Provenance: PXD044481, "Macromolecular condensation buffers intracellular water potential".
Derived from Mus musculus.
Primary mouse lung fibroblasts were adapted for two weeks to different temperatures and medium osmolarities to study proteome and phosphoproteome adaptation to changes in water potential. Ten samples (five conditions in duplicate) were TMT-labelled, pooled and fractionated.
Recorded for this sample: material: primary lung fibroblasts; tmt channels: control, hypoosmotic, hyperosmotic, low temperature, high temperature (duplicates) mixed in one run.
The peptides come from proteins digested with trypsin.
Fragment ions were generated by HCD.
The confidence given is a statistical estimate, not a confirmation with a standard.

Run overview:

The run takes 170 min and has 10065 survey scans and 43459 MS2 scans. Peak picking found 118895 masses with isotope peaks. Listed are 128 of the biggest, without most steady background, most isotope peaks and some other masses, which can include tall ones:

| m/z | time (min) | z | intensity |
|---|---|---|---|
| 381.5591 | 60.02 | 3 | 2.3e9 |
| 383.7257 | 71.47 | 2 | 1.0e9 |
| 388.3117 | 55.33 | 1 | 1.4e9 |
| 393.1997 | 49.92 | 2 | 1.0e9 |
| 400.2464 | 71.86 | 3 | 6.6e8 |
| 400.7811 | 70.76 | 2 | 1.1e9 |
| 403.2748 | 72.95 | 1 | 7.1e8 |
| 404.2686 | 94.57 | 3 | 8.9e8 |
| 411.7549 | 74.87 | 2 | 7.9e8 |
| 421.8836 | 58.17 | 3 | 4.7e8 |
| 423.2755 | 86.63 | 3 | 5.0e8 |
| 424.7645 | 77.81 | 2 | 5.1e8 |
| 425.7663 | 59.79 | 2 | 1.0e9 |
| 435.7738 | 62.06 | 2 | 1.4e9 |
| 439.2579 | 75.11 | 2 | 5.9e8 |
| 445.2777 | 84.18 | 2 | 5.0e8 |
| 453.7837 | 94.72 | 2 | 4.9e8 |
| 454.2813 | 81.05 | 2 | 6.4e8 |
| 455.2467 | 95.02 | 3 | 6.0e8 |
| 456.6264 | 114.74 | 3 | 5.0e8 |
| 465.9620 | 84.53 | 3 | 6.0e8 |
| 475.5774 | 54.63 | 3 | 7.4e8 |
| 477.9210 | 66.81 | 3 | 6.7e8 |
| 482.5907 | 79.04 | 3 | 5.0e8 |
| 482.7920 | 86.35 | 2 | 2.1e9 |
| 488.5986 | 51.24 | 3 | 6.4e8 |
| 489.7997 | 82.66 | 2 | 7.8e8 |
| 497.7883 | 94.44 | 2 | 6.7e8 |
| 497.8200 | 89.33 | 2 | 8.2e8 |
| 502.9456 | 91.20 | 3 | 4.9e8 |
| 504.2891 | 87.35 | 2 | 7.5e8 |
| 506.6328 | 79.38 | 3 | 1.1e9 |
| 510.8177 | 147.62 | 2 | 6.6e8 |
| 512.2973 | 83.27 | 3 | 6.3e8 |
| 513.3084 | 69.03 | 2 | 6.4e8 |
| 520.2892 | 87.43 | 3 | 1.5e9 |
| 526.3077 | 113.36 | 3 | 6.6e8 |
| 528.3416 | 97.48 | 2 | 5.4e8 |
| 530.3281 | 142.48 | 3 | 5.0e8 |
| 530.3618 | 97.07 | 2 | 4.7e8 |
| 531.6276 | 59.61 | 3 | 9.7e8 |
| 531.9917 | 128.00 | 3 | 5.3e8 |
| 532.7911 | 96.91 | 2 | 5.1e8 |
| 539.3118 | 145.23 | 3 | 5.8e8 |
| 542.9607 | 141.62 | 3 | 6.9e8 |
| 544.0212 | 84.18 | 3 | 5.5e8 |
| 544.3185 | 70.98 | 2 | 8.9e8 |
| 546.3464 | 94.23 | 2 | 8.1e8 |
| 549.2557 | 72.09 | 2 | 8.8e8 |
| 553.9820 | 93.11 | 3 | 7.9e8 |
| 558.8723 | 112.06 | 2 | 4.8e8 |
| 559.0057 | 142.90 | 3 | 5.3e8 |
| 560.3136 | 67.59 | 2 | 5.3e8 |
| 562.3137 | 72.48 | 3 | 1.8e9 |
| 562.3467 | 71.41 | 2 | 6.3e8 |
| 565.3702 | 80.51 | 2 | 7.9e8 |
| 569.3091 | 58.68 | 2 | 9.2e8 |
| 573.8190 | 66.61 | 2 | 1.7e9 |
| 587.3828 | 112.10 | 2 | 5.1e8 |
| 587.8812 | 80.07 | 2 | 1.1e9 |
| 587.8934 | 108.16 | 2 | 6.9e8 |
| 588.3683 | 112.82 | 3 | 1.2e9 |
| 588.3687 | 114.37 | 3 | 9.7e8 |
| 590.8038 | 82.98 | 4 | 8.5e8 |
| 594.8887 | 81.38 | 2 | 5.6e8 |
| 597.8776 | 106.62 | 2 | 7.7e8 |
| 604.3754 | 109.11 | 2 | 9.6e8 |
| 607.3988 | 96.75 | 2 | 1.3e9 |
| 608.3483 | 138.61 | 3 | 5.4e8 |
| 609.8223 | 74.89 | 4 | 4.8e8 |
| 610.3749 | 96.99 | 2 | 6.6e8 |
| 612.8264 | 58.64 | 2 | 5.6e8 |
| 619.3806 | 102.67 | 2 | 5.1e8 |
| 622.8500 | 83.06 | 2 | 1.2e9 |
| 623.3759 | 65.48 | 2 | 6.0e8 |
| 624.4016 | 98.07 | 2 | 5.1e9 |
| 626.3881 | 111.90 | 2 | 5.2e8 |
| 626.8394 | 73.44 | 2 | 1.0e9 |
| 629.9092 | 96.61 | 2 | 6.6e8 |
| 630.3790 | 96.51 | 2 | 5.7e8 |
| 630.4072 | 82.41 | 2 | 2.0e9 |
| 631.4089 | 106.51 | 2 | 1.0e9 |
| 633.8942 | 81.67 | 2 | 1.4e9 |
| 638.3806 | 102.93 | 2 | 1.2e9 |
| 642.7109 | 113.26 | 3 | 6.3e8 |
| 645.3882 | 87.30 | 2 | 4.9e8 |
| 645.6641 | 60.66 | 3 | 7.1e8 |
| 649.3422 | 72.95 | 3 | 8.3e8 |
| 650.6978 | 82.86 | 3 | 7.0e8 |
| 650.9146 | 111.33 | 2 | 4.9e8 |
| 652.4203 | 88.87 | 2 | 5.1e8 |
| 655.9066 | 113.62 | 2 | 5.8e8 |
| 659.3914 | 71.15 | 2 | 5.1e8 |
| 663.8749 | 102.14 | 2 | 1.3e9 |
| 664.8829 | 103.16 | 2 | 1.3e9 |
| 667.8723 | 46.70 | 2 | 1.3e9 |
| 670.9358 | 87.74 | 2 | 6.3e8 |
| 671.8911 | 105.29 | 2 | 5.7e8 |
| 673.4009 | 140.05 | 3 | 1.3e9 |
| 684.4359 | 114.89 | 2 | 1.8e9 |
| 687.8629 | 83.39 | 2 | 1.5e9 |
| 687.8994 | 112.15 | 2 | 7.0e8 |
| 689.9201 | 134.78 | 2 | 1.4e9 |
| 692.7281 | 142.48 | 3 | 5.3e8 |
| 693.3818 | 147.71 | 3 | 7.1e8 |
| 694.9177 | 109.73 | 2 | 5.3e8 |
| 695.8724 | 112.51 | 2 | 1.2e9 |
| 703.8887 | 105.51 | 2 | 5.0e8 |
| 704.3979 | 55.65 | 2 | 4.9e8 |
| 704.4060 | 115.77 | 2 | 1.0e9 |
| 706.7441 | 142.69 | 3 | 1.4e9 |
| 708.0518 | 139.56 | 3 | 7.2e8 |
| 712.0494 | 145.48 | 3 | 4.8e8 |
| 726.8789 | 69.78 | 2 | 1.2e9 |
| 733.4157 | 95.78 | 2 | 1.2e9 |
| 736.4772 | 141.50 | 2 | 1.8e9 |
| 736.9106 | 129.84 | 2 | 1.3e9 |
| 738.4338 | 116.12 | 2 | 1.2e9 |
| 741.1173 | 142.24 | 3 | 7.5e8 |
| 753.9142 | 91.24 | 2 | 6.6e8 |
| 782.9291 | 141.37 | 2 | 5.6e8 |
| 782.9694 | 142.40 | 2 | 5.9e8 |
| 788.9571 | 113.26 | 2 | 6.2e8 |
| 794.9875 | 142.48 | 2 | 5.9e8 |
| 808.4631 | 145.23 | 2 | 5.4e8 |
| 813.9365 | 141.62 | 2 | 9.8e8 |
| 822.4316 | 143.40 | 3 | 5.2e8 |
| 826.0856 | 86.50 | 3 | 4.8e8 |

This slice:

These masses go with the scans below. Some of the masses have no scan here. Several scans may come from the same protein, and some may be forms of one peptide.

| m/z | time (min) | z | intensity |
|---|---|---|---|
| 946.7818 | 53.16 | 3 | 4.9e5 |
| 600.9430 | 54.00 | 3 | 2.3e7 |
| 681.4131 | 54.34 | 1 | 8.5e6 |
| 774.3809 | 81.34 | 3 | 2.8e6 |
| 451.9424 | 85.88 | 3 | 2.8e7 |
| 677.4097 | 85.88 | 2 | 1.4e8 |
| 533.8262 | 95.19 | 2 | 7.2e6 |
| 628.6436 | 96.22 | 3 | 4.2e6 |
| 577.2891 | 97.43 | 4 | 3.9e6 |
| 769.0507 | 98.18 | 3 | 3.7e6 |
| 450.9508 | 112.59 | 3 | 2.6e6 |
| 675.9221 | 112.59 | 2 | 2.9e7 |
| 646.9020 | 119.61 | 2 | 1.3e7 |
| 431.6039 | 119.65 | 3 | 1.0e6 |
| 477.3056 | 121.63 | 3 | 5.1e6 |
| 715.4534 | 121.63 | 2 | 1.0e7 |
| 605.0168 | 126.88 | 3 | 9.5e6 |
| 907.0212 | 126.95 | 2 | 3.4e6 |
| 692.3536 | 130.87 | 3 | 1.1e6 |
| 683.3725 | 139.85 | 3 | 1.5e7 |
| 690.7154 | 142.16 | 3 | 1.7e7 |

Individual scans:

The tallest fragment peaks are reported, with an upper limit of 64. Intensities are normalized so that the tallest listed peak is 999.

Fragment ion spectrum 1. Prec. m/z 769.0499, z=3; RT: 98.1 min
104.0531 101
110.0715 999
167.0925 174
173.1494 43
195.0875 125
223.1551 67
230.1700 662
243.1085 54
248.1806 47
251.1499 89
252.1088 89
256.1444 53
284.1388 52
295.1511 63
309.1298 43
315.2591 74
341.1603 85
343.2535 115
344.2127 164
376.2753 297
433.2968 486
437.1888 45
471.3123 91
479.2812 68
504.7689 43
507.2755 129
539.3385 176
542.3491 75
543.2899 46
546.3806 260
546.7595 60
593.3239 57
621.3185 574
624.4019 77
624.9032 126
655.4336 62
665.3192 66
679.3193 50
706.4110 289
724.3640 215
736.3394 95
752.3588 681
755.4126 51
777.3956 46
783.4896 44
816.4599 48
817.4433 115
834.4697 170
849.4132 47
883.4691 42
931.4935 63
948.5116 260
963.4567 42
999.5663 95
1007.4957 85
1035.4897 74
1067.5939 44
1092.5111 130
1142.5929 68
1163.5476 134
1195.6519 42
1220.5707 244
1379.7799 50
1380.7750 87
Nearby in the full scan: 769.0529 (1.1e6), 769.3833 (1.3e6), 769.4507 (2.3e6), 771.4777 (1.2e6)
Peak labels: imm(H) at 110.0715, b4 at 752.3588, tag ion at 230.1700, b3 at 621.3185, y2 at 433.2968, y1 at 376.2753, y4 at 706.4110, y3 at 546.3806, y6 at 948.5116, b9 at 1220.5707, a4 at 724.3640, int. GH-CO at 167.0925, y5 at 834.4697, b1 at 344.2127, b8 at 1163.5476, b7 at 1092.5111, b2 at 507.2755, int. GH at 195.0875, y5-NH3 at 817.4433, imm(M) at 104.0531, b11++ at 736.3394, int. HN at 252.1088, int. PWG at 341.1603, a6 at 1007.4957, b6 at 1035.4897, a2 at 479.2812, y8 at 1142.5929, y6-NH3 at 931.4935, a3 at 593.3239, int. NQ at 243.1085, int. PW-CO at 256.1444, int. PW at 284.1388, b10++ at 679.3193, b5 at 849.4132, y7++ at 543.2899, y12++ at 777.3956, int. GHNQ at 437.1888, int. GHN at 309.1298
Top candidate: [TMT6plex]-NYNMPWGAGHNQC[Carbamidomethyl]LGK[TMT6plex]
How sure: secure
Apparently also in the isolation window: [TMT6plex]-LQALQTDYK[TMT6plex] (2+), giving b2 at 471.3123, y2 at 539.3385, b3 at 542.3491, b4 at 655.4336, y4 at 755.4126, b5 at 783.4896, y5 at 883.4691, b7 at 999.5663, y7 at 1067.5939, y8 at 1195.6519

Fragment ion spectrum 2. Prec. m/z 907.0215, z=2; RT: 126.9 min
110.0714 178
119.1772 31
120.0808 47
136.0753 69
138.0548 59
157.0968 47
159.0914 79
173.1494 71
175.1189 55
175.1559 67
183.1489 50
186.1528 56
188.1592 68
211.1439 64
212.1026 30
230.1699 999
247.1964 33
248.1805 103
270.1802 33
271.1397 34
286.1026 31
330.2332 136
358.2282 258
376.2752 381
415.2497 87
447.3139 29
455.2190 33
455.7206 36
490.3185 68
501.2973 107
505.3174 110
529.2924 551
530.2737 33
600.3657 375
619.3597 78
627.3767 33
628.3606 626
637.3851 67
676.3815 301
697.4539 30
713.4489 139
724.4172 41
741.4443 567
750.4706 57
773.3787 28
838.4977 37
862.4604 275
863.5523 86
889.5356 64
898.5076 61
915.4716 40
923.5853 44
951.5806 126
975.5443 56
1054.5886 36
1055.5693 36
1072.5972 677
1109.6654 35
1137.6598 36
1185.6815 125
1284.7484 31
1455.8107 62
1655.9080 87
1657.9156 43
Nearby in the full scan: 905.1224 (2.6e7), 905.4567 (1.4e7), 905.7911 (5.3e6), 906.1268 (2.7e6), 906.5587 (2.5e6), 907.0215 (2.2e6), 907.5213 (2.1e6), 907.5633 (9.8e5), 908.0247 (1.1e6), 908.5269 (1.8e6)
Peak labels: tag ion at 230.1699, y7 at 1072.5972, b4 at 628.3606, b5 at 741.4443, b3 at 529.2924, y1 at 376.2752, a4 at 600.3657, y4 at 676.3815, y5 at 862.4604, b1 at 358.2282, a5 at 713.4489, a1 at 330.2332, b7 at 951.5806, y8 at 1185.6815, y2 at 505.3174, a3 at 501.2973, b2 at 415.2497, imm(W) at 159.0914, y3 at 619.3597, int. LP at 211.1439, y11 at 1455.8107, prec-NH3++ at 898.5076, y6 at 975.5443, int. LP-CO at 183.1489, a7 at 923.5853, b5-NH3 at 724.4172, b6 at 838.4977, y7-H2O at 1054.5886, b8 at 1137.6598, y7-NH3 at 1055.5693, a8 at 1109.6654, int. GNV at 271.1397, y9 at 1284.7484
Top candidate: [TMT6plex]-QGNVLPLWGNEK[TMT6plex]
How sure: secure

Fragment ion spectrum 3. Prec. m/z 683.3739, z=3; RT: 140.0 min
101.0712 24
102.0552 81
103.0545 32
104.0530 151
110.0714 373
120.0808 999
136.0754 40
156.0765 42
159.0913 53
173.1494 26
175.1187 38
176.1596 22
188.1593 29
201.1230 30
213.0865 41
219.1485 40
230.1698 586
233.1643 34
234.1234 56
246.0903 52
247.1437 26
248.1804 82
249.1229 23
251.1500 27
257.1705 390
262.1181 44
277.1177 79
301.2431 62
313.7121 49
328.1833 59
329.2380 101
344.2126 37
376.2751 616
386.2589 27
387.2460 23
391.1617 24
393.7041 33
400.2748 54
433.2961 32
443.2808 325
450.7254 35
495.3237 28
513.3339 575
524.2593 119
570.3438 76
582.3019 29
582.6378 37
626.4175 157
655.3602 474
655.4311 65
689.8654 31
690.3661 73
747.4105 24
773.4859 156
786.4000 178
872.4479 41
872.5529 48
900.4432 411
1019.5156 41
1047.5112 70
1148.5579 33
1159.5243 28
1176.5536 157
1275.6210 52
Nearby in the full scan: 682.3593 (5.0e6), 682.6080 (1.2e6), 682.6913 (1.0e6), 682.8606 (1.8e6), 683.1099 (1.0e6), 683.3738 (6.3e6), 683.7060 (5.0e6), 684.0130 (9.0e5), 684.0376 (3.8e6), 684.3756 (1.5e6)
Peak labels: imm(F) at 120.0808, y1 at 376.2751, tag ion at 230.1698, y2 at 513.3339, b4 at 655.3602, b6 at 900.4432, y2++ at 257.1705, imm(H) at 110.0714, b2 at 443.2808, b5 at 786.4000, b8 at 1176.5536, y3 at 626.4175, y4 at 773.4859, imm(M) at 104.0530, b1 at 329.2380, imm(E) at 102.0552, int. FE at 277.1177, b7 at 1047.5112, a1 at 301.2431, int. NF-CO at 234.1234, int. MN at 246.0903, b9 at 1275.6210, y3++ at 313.7121, y5 at 872.5529, int. NF at 262.1181, int. PD at 213.0865, a6 at 872.4479, a7 at 1019.5156, int. VF-CO at 219.1485, a8 at 1148.5579, y2-H2O at 495.3237, b8-NH3 at 1159.5243, int. IH at 251.1500, int. VF at 247.1437, int. NFE at 391.1617, y4++ at 387.2460, int. FE-CO at 249.1229
Top candidate: [TMT6plex]-VNPDMNFEVFIHK[TMT6plex]
How sure: secure

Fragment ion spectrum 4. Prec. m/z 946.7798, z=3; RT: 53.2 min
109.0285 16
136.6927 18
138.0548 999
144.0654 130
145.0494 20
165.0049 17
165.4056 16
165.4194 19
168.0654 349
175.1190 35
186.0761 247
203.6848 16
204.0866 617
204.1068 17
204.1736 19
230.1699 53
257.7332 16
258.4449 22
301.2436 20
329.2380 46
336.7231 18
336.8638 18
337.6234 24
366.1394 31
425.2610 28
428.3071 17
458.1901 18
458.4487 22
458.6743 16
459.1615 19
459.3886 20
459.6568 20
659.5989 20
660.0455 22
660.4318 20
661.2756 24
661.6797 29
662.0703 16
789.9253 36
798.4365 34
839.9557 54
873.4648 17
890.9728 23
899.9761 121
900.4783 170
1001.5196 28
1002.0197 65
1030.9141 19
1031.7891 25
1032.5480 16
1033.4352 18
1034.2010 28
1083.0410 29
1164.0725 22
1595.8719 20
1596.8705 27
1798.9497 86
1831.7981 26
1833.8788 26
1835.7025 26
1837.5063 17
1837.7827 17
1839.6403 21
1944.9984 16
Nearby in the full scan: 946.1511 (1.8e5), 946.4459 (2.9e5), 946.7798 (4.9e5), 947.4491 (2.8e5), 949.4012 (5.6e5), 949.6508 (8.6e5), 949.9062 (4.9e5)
Peak labels: -
Top candidate: unassigned

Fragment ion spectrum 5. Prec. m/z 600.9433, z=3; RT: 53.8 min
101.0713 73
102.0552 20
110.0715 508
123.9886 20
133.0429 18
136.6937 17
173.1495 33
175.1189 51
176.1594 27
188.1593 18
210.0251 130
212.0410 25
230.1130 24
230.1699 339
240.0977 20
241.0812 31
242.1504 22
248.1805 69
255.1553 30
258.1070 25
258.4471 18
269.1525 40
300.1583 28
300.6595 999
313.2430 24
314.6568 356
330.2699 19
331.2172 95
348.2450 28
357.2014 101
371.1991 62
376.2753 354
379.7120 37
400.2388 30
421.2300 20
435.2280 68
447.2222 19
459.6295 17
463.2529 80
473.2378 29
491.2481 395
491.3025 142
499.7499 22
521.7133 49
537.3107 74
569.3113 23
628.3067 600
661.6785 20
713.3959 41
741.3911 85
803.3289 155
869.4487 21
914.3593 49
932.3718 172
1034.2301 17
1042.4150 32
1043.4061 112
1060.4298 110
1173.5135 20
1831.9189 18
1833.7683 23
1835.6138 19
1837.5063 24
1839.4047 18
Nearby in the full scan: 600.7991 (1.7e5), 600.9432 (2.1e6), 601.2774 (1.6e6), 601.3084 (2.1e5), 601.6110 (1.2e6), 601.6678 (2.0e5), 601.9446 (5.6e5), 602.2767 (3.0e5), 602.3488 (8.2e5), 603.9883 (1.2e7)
Peak labels: -
Top candidate: unidentified

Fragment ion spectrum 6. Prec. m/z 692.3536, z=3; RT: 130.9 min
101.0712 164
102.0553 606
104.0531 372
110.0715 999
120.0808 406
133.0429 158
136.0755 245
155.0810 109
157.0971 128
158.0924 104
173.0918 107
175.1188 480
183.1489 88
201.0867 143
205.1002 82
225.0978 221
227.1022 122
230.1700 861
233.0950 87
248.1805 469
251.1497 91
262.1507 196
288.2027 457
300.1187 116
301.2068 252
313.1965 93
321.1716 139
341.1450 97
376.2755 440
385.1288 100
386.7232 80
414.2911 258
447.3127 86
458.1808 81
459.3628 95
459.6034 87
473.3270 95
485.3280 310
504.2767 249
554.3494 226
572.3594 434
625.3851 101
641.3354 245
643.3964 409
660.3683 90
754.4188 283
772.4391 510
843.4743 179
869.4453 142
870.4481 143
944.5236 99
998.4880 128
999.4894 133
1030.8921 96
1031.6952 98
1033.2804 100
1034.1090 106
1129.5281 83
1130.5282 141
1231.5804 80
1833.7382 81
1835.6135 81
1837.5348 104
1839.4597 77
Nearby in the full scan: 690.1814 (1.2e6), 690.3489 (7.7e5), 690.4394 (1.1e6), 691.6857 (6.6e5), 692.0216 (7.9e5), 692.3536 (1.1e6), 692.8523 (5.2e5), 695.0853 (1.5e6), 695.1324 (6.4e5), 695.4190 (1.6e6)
Peak labels: imm(H) at 110.0715, tag ion at 230.1700, imm(E) at 102.0553, b6 at 772.4391, y1 at 175.1188, y2 at 288.2027, b4 at 572.3594, b5 at 643.3964, imm(M) at 104.0531, b3 at 485.3280, y6 at 754.4188, b2 at 414.2911, b1 at 301.2068, y4 at 504.2767, y5 at 641.3354, b4-H2O at 554.3494, int. HS at 225.0978, b7 at 843.4743, y7 13C at 870.4481, int. AE at 201.0867, y7 at 869.4453, y9 13C at 1130.5282, y5++ at 321.1716, y8 13C at 999.4894, y8 at 998.4880, int. AT-H2O at 155.0810, int. AT at 173.0918, y1-NH3 at 158.0924, b5-H2O at 625.3851, b8 at 944.5236, int. LH at 251.1497, int. TM at 233.0950, y9 at 1129.5281, int. TM-CO at 205.1002
Top candidate: [TMT6plex]-ALASAEATMEDLHSEIR as its M+2 isotope
How sure: secure

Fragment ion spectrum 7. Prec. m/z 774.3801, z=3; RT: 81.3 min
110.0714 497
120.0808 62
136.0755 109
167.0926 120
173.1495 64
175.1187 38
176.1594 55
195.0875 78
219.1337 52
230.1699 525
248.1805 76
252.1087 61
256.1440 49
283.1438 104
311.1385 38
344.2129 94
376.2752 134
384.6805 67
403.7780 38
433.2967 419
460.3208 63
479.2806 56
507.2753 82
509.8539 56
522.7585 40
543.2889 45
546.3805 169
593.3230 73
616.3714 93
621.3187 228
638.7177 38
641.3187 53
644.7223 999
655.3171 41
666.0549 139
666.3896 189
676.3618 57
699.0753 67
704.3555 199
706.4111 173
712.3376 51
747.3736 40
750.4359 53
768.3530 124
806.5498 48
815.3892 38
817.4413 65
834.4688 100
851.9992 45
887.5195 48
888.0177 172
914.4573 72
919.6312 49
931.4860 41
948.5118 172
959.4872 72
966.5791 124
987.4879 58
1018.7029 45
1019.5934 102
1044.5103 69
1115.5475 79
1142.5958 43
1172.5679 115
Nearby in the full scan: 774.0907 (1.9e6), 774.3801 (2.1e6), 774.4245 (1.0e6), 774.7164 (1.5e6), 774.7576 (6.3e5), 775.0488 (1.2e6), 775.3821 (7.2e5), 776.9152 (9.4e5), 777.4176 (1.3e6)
Compared with scan 1, this peptide measures about 15.99 Da heavier. Recurring here: scan 1's y1, y2, y3, y4, y5, y6, y7++ and y8. Shifted by that mass: scan 1's b4 to 768.3530.
Peak labels: tag ion at 230.1699, imm(H) at 110.0714, y2 at 433.2967, b3 at 621.3187, b4-CH4SO at 704.3555, y4 at 706.4111, y6 at 948.5118, y3 at 546.3805, y1 at 376.2752, b4 at 768.3530, b9-CH4SO at 1172.5679, imm(Y) at 136.0755, y5 at 834.4688, b1 at 344.2129, b2 at 507.2753, b8-CH4SO at 1115.5475, a3 at 593.3230, b7-CH4SO at 1044.5103, y5-NH3 at 817.4413, b6-CH4SO at 987.4879, a2 at 479.2806, y7++ at 543.2889, y8 at 1142.5958, y6-NH3 at 931.4860
Top candidate: [TMT6plex]-NYNM[Oxidation]PWGAGHNQC[Carbamidomethyl]LGK[TMT6plex]
How sure: secure

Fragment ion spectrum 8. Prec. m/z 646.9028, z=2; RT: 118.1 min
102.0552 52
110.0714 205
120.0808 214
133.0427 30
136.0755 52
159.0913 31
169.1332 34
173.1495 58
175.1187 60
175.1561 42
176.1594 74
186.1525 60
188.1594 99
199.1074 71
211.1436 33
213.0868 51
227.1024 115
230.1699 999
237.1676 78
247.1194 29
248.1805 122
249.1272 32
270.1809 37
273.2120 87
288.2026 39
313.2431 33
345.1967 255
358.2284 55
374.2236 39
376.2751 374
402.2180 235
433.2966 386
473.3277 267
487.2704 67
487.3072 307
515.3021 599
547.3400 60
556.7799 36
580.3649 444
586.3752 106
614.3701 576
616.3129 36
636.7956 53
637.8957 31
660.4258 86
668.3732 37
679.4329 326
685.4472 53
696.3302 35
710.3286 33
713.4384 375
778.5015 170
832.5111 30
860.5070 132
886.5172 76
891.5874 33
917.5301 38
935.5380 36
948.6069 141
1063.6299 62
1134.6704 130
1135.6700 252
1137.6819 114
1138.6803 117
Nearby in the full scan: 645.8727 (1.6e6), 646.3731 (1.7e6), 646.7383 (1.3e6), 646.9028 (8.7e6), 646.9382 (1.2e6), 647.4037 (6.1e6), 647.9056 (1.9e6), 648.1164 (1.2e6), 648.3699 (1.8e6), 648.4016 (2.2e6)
Peak labels: tag ion at 230.1699, b3 at 515.3021, b4 at 614.3701, y3 at 580.3649, y2 at 433.2966, b5 at 713.4384, y1 at 376.2751, y4 at 679.4329, a3 at 487.3072, b1 at 345.1967, b2 at 402.2180, imm(F) at 120.0808, y5 at 778.5015, y7 at 948.6069, b6 at 860.5070, a4 at 586.3752, a5 at 685.4472, a2 at 374.2236, b7 at 917.5301, int. GLV at 270.1809, y6 at 891.5874, prec-H2O++ at 637.8957, a6 at 832.5111
Top candidate: [TMT6plex]-DGLVVFGK[TMT6plex]
How sure: secure

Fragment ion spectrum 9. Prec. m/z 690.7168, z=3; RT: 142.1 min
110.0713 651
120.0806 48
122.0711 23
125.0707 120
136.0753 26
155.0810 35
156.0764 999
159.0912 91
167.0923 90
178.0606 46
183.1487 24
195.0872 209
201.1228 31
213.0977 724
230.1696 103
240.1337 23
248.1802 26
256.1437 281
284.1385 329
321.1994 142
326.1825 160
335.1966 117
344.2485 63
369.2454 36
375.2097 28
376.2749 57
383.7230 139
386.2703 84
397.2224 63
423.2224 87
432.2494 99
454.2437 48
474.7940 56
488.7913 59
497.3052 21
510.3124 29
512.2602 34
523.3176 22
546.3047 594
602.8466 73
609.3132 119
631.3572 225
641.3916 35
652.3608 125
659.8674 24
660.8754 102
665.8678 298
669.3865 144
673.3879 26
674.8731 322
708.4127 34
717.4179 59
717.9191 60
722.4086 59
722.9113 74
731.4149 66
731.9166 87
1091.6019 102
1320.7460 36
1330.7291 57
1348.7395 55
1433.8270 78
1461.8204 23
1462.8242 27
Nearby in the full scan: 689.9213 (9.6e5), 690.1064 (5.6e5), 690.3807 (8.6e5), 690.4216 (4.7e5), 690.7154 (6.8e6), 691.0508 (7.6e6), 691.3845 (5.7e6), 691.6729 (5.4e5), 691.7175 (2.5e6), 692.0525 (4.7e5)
Peak labels: y1 at 156.0764, y2 at 213.0977, imm(H) at 110.0713, b8++ at 546.3047, int. PW at 284.1385, b11++ at 674.8731, b11-H2O++ at 665.8678, int. PW-CO at 256.1437, b10++ at 631.3572, y2-H2O at 195.0872, y3 at 326.1825, b4 at 669.3865, b5++ at 383.7230, b4-NH3 at 652.3608, y5 at 609.3132, b4++ at 335.1966, tag ion at 230.1696, b8 at 1091.6019, b6++ at 432.2494, imm(W) at 159.0912, int. PPLD at 423.2224, b12++ 13C at 731.9166, b1 at 386.2703, a12 at 1433.8270, b9++ at 602.8466, b12++ at 731.4149, int. IPW at 397.2224, b7++ at 488.7913, b11-H2O at 1330.7291, b11 at 1348.7395, int. PWLG at 454.2437, a11 at 1320.7460, int. PG at 155.0810, a4 at 641.3916, y4 at 512.2602, int. SI at 201.1228, b5-NH3++ at 375.2097, b12 13C at 1462.8242, b12 at 1461.8204, b3-NH3 at 523.3176
Top candidate: [TMT6plex]-RPGEPPLDLGSIPWLGH
How sure: secure

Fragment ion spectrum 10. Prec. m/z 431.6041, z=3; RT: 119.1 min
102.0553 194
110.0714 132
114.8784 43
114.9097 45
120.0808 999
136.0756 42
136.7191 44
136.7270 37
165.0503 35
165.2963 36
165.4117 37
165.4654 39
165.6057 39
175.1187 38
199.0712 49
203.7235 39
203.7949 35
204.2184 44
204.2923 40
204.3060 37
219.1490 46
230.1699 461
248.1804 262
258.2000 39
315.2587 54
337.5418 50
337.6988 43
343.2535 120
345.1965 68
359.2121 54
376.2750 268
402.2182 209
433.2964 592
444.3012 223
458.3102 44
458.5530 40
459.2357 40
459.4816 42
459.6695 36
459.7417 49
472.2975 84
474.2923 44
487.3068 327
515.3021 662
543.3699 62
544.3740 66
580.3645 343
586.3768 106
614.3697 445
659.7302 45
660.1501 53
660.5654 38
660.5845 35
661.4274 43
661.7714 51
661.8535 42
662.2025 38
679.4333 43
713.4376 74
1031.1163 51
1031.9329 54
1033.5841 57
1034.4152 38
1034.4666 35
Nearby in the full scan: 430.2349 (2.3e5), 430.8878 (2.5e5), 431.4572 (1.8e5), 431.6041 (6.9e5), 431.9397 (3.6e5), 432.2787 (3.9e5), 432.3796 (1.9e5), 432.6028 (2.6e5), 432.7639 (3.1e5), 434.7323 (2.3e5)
Same neutral mass as scan 8, in a different charge state. The peaks in common include that scan's b2, b3, b4, b5, y1, y2, y3 and y4.
Peak labels: imm(F) at 120.0808, b3 at 515.3021, y2 at 433.2964, tag ion at 230.1699, b4 at 614.3697, y3 at 580.3645, a3 at 487.3068, y1 at 376.2750, b2 at 402.2182, a4 at 586.3768, b5 at 713.4376, b1 at 345.1965, y4 at 679.4333
Top candidate: [TMT6plex]-DGLVVFGK[TMT6plex]
How sure: secure

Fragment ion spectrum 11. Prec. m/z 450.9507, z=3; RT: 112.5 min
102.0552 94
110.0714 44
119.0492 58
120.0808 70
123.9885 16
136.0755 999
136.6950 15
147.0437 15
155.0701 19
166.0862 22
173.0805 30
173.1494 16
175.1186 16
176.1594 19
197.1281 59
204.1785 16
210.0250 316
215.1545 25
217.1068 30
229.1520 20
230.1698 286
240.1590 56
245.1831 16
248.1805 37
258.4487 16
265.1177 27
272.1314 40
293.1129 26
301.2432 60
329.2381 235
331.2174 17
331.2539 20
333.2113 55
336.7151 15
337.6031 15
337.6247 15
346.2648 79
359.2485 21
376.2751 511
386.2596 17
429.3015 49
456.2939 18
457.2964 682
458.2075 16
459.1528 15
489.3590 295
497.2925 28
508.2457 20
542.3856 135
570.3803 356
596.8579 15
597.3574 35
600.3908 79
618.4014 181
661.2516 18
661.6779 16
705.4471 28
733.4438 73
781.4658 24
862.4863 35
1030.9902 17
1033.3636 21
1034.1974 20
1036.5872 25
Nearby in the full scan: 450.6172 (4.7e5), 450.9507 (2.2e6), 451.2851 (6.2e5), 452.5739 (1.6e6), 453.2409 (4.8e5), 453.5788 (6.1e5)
Peak labels: imm(Y) at 136.0755, b2 at 457.2964, y1 at 376.2751, b3 at 570.3803, y2 at 489.3590, tag ion at 230.1698, b1 at 329.2381, y3 at 618.4014, a3 at 542.3856, imm(E) at 102.0552, y3-H2O at 600.3908, b4 at 733.4438, a1 at 301.2432, a2 at 429.3015, b5 at 862.4863, a4 at 705.4471, int. YE-CO at 265.1177, int. YE at 293.1129, y4 at 781.4658, y1-NH3 at 359.2485, y2++ at 245.1831
Top candidate: [TMT6plex]-VQLYELK[TMT6plex]
How sure: probable

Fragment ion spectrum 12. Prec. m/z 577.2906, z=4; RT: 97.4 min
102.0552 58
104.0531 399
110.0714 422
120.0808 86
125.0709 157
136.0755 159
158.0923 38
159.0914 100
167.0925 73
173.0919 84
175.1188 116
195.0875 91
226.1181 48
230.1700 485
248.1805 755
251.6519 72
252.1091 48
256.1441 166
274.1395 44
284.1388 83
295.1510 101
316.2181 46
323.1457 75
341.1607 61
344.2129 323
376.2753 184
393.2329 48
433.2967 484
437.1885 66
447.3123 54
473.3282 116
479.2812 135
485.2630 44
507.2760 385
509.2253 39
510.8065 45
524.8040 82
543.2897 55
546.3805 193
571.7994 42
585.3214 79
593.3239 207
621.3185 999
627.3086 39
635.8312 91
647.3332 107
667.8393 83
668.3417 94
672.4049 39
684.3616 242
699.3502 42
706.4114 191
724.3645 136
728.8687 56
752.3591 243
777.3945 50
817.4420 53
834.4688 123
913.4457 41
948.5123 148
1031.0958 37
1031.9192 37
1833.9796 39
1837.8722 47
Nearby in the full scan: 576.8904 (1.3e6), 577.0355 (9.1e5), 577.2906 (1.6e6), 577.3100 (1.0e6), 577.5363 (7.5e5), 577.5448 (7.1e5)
Peak labels: b3 at 621.3185, tag ion at 230.1700, y2 at 433.2967, imm(H) at 110.0714, imm(M) at 104.0531, b2 at 507.2760, b1 at 344.2129, b4 at 752.3591, a3 at 593.3239, y3 at 546.3805, y4 at 706.4114, y1 at 376.2753, int. PW-CO at 256.1441, imm(Y) at 136.0755, y6 at 948.5123, a4 at 724.3645, a2 at 479.2812, y5 at 834.4688, imm(W) at 159.0914, int. GH at 195.0875, y10++ at 635.8312, int. PW at 284.1388, int. GAGH at 323.1457, int. GH-CO at 167.0925, int. GHNQ at 437.1885, int. PWG at 341.1607, y11++ at 728.8687, y7++ at 543.2897, y5-NH3 at 817.4420, y12++ at 777.3945, int. HN at 252.1091, a1 at 316.2181, y8++ at 571.7994
Top candidate: [TMT6plex]-NYNMPWGAGHNQC[Carbamidomethyl]LGK[TMT6plex] as its M+1 isotope
How sure: secure

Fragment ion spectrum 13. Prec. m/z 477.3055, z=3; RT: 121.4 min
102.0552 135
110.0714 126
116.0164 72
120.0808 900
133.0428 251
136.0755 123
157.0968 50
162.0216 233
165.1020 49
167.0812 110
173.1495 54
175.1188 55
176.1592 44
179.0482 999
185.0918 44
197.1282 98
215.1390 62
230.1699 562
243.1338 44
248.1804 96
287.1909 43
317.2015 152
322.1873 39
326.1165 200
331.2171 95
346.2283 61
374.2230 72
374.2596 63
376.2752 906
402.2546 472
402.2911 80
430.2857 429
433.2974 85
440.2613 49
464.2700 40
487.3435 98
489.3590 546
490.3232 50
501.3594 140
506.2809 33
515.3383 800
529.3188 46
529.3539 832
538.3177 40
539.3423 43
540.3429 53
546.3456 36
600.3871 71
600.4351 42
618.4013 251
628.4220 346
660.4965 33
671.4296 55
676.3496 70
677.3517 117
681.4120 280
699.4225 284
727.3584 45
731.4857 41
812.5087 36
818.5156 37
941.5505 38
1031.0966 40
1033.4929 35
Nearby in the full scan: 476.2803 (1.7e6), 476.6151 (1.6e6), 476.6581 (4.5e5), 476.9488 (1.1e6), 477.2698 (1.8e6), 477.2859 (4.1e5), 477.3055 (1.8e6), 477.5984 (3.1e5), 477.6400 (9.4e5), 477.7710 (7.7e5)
Peak labels: y1 at 376.2752, b3 at 515.3383, tag ion at 230.1699, y2 at 489.3590, b2 at 402.2546, b5 at 699.4225, b5-H2O at 681.4120, y3 at 618.4013, imm(E) at 102.0552, a3 at 487.3435, b1 at 331.2171, y3-H2O at 600.3871, a2 at 374.2596, a5 at 671.4296, y4 at 731.4857, b7 at 941.5505, y5 at 818.5156, b6 at 812.5087
Top candidate: [TMT6plex]-TALPSLELK[TMT6plex]
How sure: secure

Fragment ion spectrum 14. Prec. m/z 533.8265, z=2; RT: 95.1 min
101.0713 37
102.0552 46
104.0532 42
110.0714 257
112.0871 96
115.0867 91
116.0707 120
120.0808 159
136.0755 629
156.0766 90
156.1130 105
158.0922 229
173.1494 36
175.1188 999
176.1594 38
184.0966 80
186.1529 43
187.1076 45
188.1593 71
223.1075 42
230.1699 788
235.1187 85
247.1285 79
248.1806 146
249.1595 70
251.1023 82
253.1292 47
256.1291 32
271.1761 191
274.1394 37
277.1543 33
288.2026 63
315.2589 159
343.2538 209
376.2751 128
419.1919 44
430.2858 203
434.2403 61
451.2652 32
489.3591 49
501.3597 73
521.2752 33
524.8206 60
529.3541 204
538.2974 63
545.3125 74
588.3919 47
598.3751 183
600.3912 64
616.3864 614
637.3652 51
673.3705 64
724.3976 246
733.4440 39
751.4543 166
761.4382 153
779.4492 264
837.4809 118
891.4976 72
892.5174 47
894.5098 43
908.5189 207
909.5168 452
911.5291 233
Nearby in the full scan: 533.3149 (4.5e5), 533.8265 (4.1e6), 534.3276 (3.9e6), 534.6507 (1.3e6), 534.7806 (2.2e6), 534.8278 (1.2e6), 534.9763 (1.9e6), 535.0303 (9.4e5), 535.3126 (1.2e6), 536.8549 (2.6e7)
Peak labels: y1 at 175.1188, tag ion at 230.1699, imm(Y) at 136.0755, b4 at 616.3864, b5 at 779.4492, y6 at 724.3976, y1-NH3 at 158.0922, b1 at 343.2538, b3 at 529.3541, b2 at 430.2858, y2-NH3 at 271.1761, b4-H2O at 598.3751, a5 at 751.4543, a1 at 315.2589, b5-H2O at 761.4382, imm(R-NH3) at 112.0871, int. SY at 251.1023, a3 at 501.3597, int. YL-CO at 249.1595, y2 at 288.2026, y4 at 538.2974, y3-NH3 at 434.2403, prec-H2O++ at 524.8206, y5 at 637.3652, a4 at 588.3919, int. SV at 187.1076, int. SY-CO at 223.1075, int. SVS at 274.1394, y4-NH3 at 521.2752, int. YL at 277.1543, int. SVS-H2O at 256.1291, y3 at 451.2652
Top candidate: [TMT6plex]-LSVSYLR
How sure: secure

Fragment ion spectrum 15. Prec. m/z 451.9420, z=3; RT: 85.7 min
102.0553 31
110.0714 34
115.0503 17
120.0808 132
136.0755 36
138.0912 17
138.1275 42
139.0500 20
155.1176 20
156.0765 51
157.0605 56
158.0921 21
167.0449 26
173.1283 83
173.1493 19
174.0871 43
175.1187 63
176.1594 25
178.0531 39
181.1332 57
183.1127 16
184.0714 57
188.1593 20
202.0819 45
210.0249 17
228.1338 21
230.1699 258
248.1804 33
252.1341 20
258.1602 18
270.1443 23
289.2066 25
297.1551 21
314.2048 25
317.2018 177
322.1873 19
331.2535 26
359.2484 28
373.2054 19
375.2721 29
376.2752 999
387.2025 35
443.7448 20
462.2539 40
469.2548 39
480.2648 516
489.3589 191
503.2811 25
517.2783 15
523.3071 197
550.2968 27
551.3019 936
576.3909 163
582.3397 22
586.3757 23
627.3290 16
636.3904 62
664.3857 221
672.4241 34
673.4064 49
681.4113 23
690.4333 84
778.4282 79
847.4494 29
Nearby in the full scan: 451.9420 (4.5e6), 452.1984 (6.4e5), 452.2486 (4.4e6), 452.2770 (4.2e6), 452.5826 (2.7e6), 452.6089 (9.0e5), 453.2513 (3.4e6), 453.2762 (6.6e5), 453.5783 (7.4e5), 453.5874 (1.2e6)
Peak labels: y1 at 376.2752, b3 at 551.3019, b2 at 480.2648, tag ion at 230.1699, b4 at 664.3857, a3 at 523.3071, y2 at 489.3589, b1 at 317.2018, y3 at 576.3909, y4 at 690.4333, b5 at 778.4282, a4 at 636.3904, int. NS-H2O at 184.0714, y4-NH3 at 673.4064, int. NS at 202.0819, int. NS-CO at 174.0871, b2-H2O at 462.2539, imm(Y) at 136.0755, y4-H2O at 672.4241, b6-H2O at 847.4494, y1-NH3 at 359.2484, a1 at 289.2066, int. IN at 228.1338
Top candidate: [TMT6plex]-SYAINSIK[TMT6plex]
How sure: secure

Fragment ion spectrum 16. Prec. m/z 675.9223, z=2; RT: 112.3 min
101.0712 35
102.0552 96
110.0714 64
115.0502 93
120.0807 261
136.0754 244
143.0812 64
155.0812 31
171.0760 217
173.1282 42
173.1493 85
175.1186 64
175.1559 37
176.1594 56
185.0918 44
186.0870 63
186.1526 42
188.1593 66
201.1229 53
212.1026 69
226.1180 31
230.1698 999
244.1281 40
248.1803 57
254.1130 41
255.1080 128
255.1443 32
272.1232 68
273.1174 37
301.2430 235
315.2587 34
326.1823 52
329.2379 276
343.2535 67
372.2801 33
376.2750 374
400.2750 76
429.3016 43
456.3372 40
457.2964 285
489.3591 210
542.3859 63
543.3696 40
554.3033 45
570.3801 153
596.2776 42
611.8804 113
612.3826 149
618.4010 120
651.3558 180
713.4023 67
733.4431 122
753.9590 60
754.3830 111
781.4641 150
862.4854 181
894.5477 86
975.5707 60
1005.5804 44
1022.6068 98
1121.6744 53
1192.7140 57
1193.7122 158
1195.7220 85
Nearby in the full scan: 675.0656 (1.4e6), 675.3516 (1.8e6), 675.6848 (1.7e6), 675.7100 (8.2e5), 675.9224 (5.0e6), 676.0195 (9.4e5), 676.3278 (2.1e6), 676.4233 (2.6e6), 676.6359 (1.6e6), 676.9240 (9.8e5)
The same neutral mass as scan 11, at another charge and at about the same time. The peaks in common include that scan's b2, b3, b4, b5, y1, y2, y3 and y4.
Peak labels: tag ion at 230.1698, y1 at 376.2750, b2 at 457.2964, b1 at 329.2379, imm(Y) at 136.0754, a1 at 301.2430, y2 at 489.3591, b5 at 862.4854, b3 at 570.3801, y4 at 781.4641, b4 at 733.4431, y3 at 618.4010, y6 at 1022.6068, imm(E) at 102.0552, y5 at 894.5477, a3 at 542.3859, b6 at 975.5707, y6-NH3 at 1005.5804, a2 at 429.3016, imm(Q) at 101.0712
Top candidate: [TMT6plex]-VQLYELK[TMT6plex]
How sure: secure

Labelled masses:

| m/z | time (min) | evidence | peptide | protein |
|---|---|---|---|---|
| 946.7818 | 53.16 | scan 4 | no label | - |
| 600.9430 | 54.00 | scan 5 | no label | - |
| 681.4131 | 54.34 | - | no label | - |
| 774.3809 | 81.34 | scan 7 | [TMT6plex]-NYNM[Oxidation]PWGAGHNQC[Carbamidomethyl]LGK[TMT6plex] | Ptgis |
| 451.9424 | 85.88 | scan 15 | [TMT6plex]-SYAINSIK[TMT6plex] | Ptgis |
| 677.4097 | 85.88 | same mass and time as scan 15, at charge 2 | [TMT6plex]-SYAINSIK[TMT6plex] | Ptgis |
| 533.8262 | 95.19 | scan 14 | [TMT6plex]-LSVSYLR | Spg11 (or a close relative) |
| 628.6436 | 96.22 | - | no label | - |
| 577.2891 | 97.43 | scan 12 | [TMT6plex]-NYNMPWGAGHNQC[Carbamidomethyl]LGK[TMT6plex] as its M+1 isotope | Ptgis |
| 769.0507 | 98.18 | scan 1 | [TMT6plex]-NYNMPWGAGHNQC[Carbamidomethyl]LGK[TMT6plex] | Ptgis |
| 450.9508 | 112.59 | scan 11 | [TMT6plex]-VQLYELK[TMT6plex] | Prpf38b |
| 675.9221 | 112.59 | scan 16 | [TMT6plex]-VQLYELK[TMT6plex] | Prpf38b |
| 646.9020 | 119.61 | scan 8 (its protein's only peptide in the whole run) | [TMT6plex]-DGLVVFGK[TMT6plex] | Scrn1 (rests on one peptide) |
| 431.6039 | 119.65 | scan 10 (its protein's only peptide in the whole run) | [TMT6plex]-DGLVVFGK[TMT6plex] | Scrn1 (rests on one peptide) |
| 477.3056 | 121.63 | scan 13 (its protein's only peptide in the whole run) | [TMT6plex]-TALPSLELK[TMT6plex] | Dmac2l (rests on one peptide) |
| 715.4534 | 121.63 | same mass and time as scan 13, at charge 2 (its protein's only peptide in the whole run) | [TMT6plex]-TALPSLELK[TMT6plex] | Dmac2l (rests on one peptide) |
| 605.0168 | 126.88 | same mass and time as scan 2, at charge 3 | [TMT6plex]-QGNVLPLWGNEK[TMT6plex] | Prpf38b |
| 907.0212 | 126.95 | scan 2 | [TMT6plex]-QGNVLPLWGNEK[TMT6plex] | Prpf38b |
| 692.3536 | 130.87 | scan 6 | [TMT6plex]-ALASAEATMEDLHSEIR as its M+2 isotope | Spg11 |
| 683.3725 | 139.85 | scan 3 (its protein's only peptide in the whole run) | [TMT6plex]-VNPDMNFEVFIHK[TMT6plex] | Rragc (rests on one peptide) |
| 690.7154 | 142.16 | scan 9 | [TMT6plex]-RPGEPPLDLGSIPWLGH | Ptgis |

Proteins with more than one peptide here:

- Scans 1, 7, 9, 12 and 15: 3 peptides of Prostacyclin synthase (Ptgis, O35074). These scans cover residues 27-43 and 430-453 of its 501 residues.
- Scans 2, 11 and 16: 2 peptides of Pre-mRNA-splicing factor 38B (Prpf38b, Q80SY5). These scans cover residues 44-55 and 75-81 of its 542 residues.
- Scans 6 and 14: 2 peptides of Spatacsin (Spg11, Q3UHA3). These scans cover residues 1349-1355 and 1902-1918 of its 2430 residues. 1 of the peptides could also come from a close relative.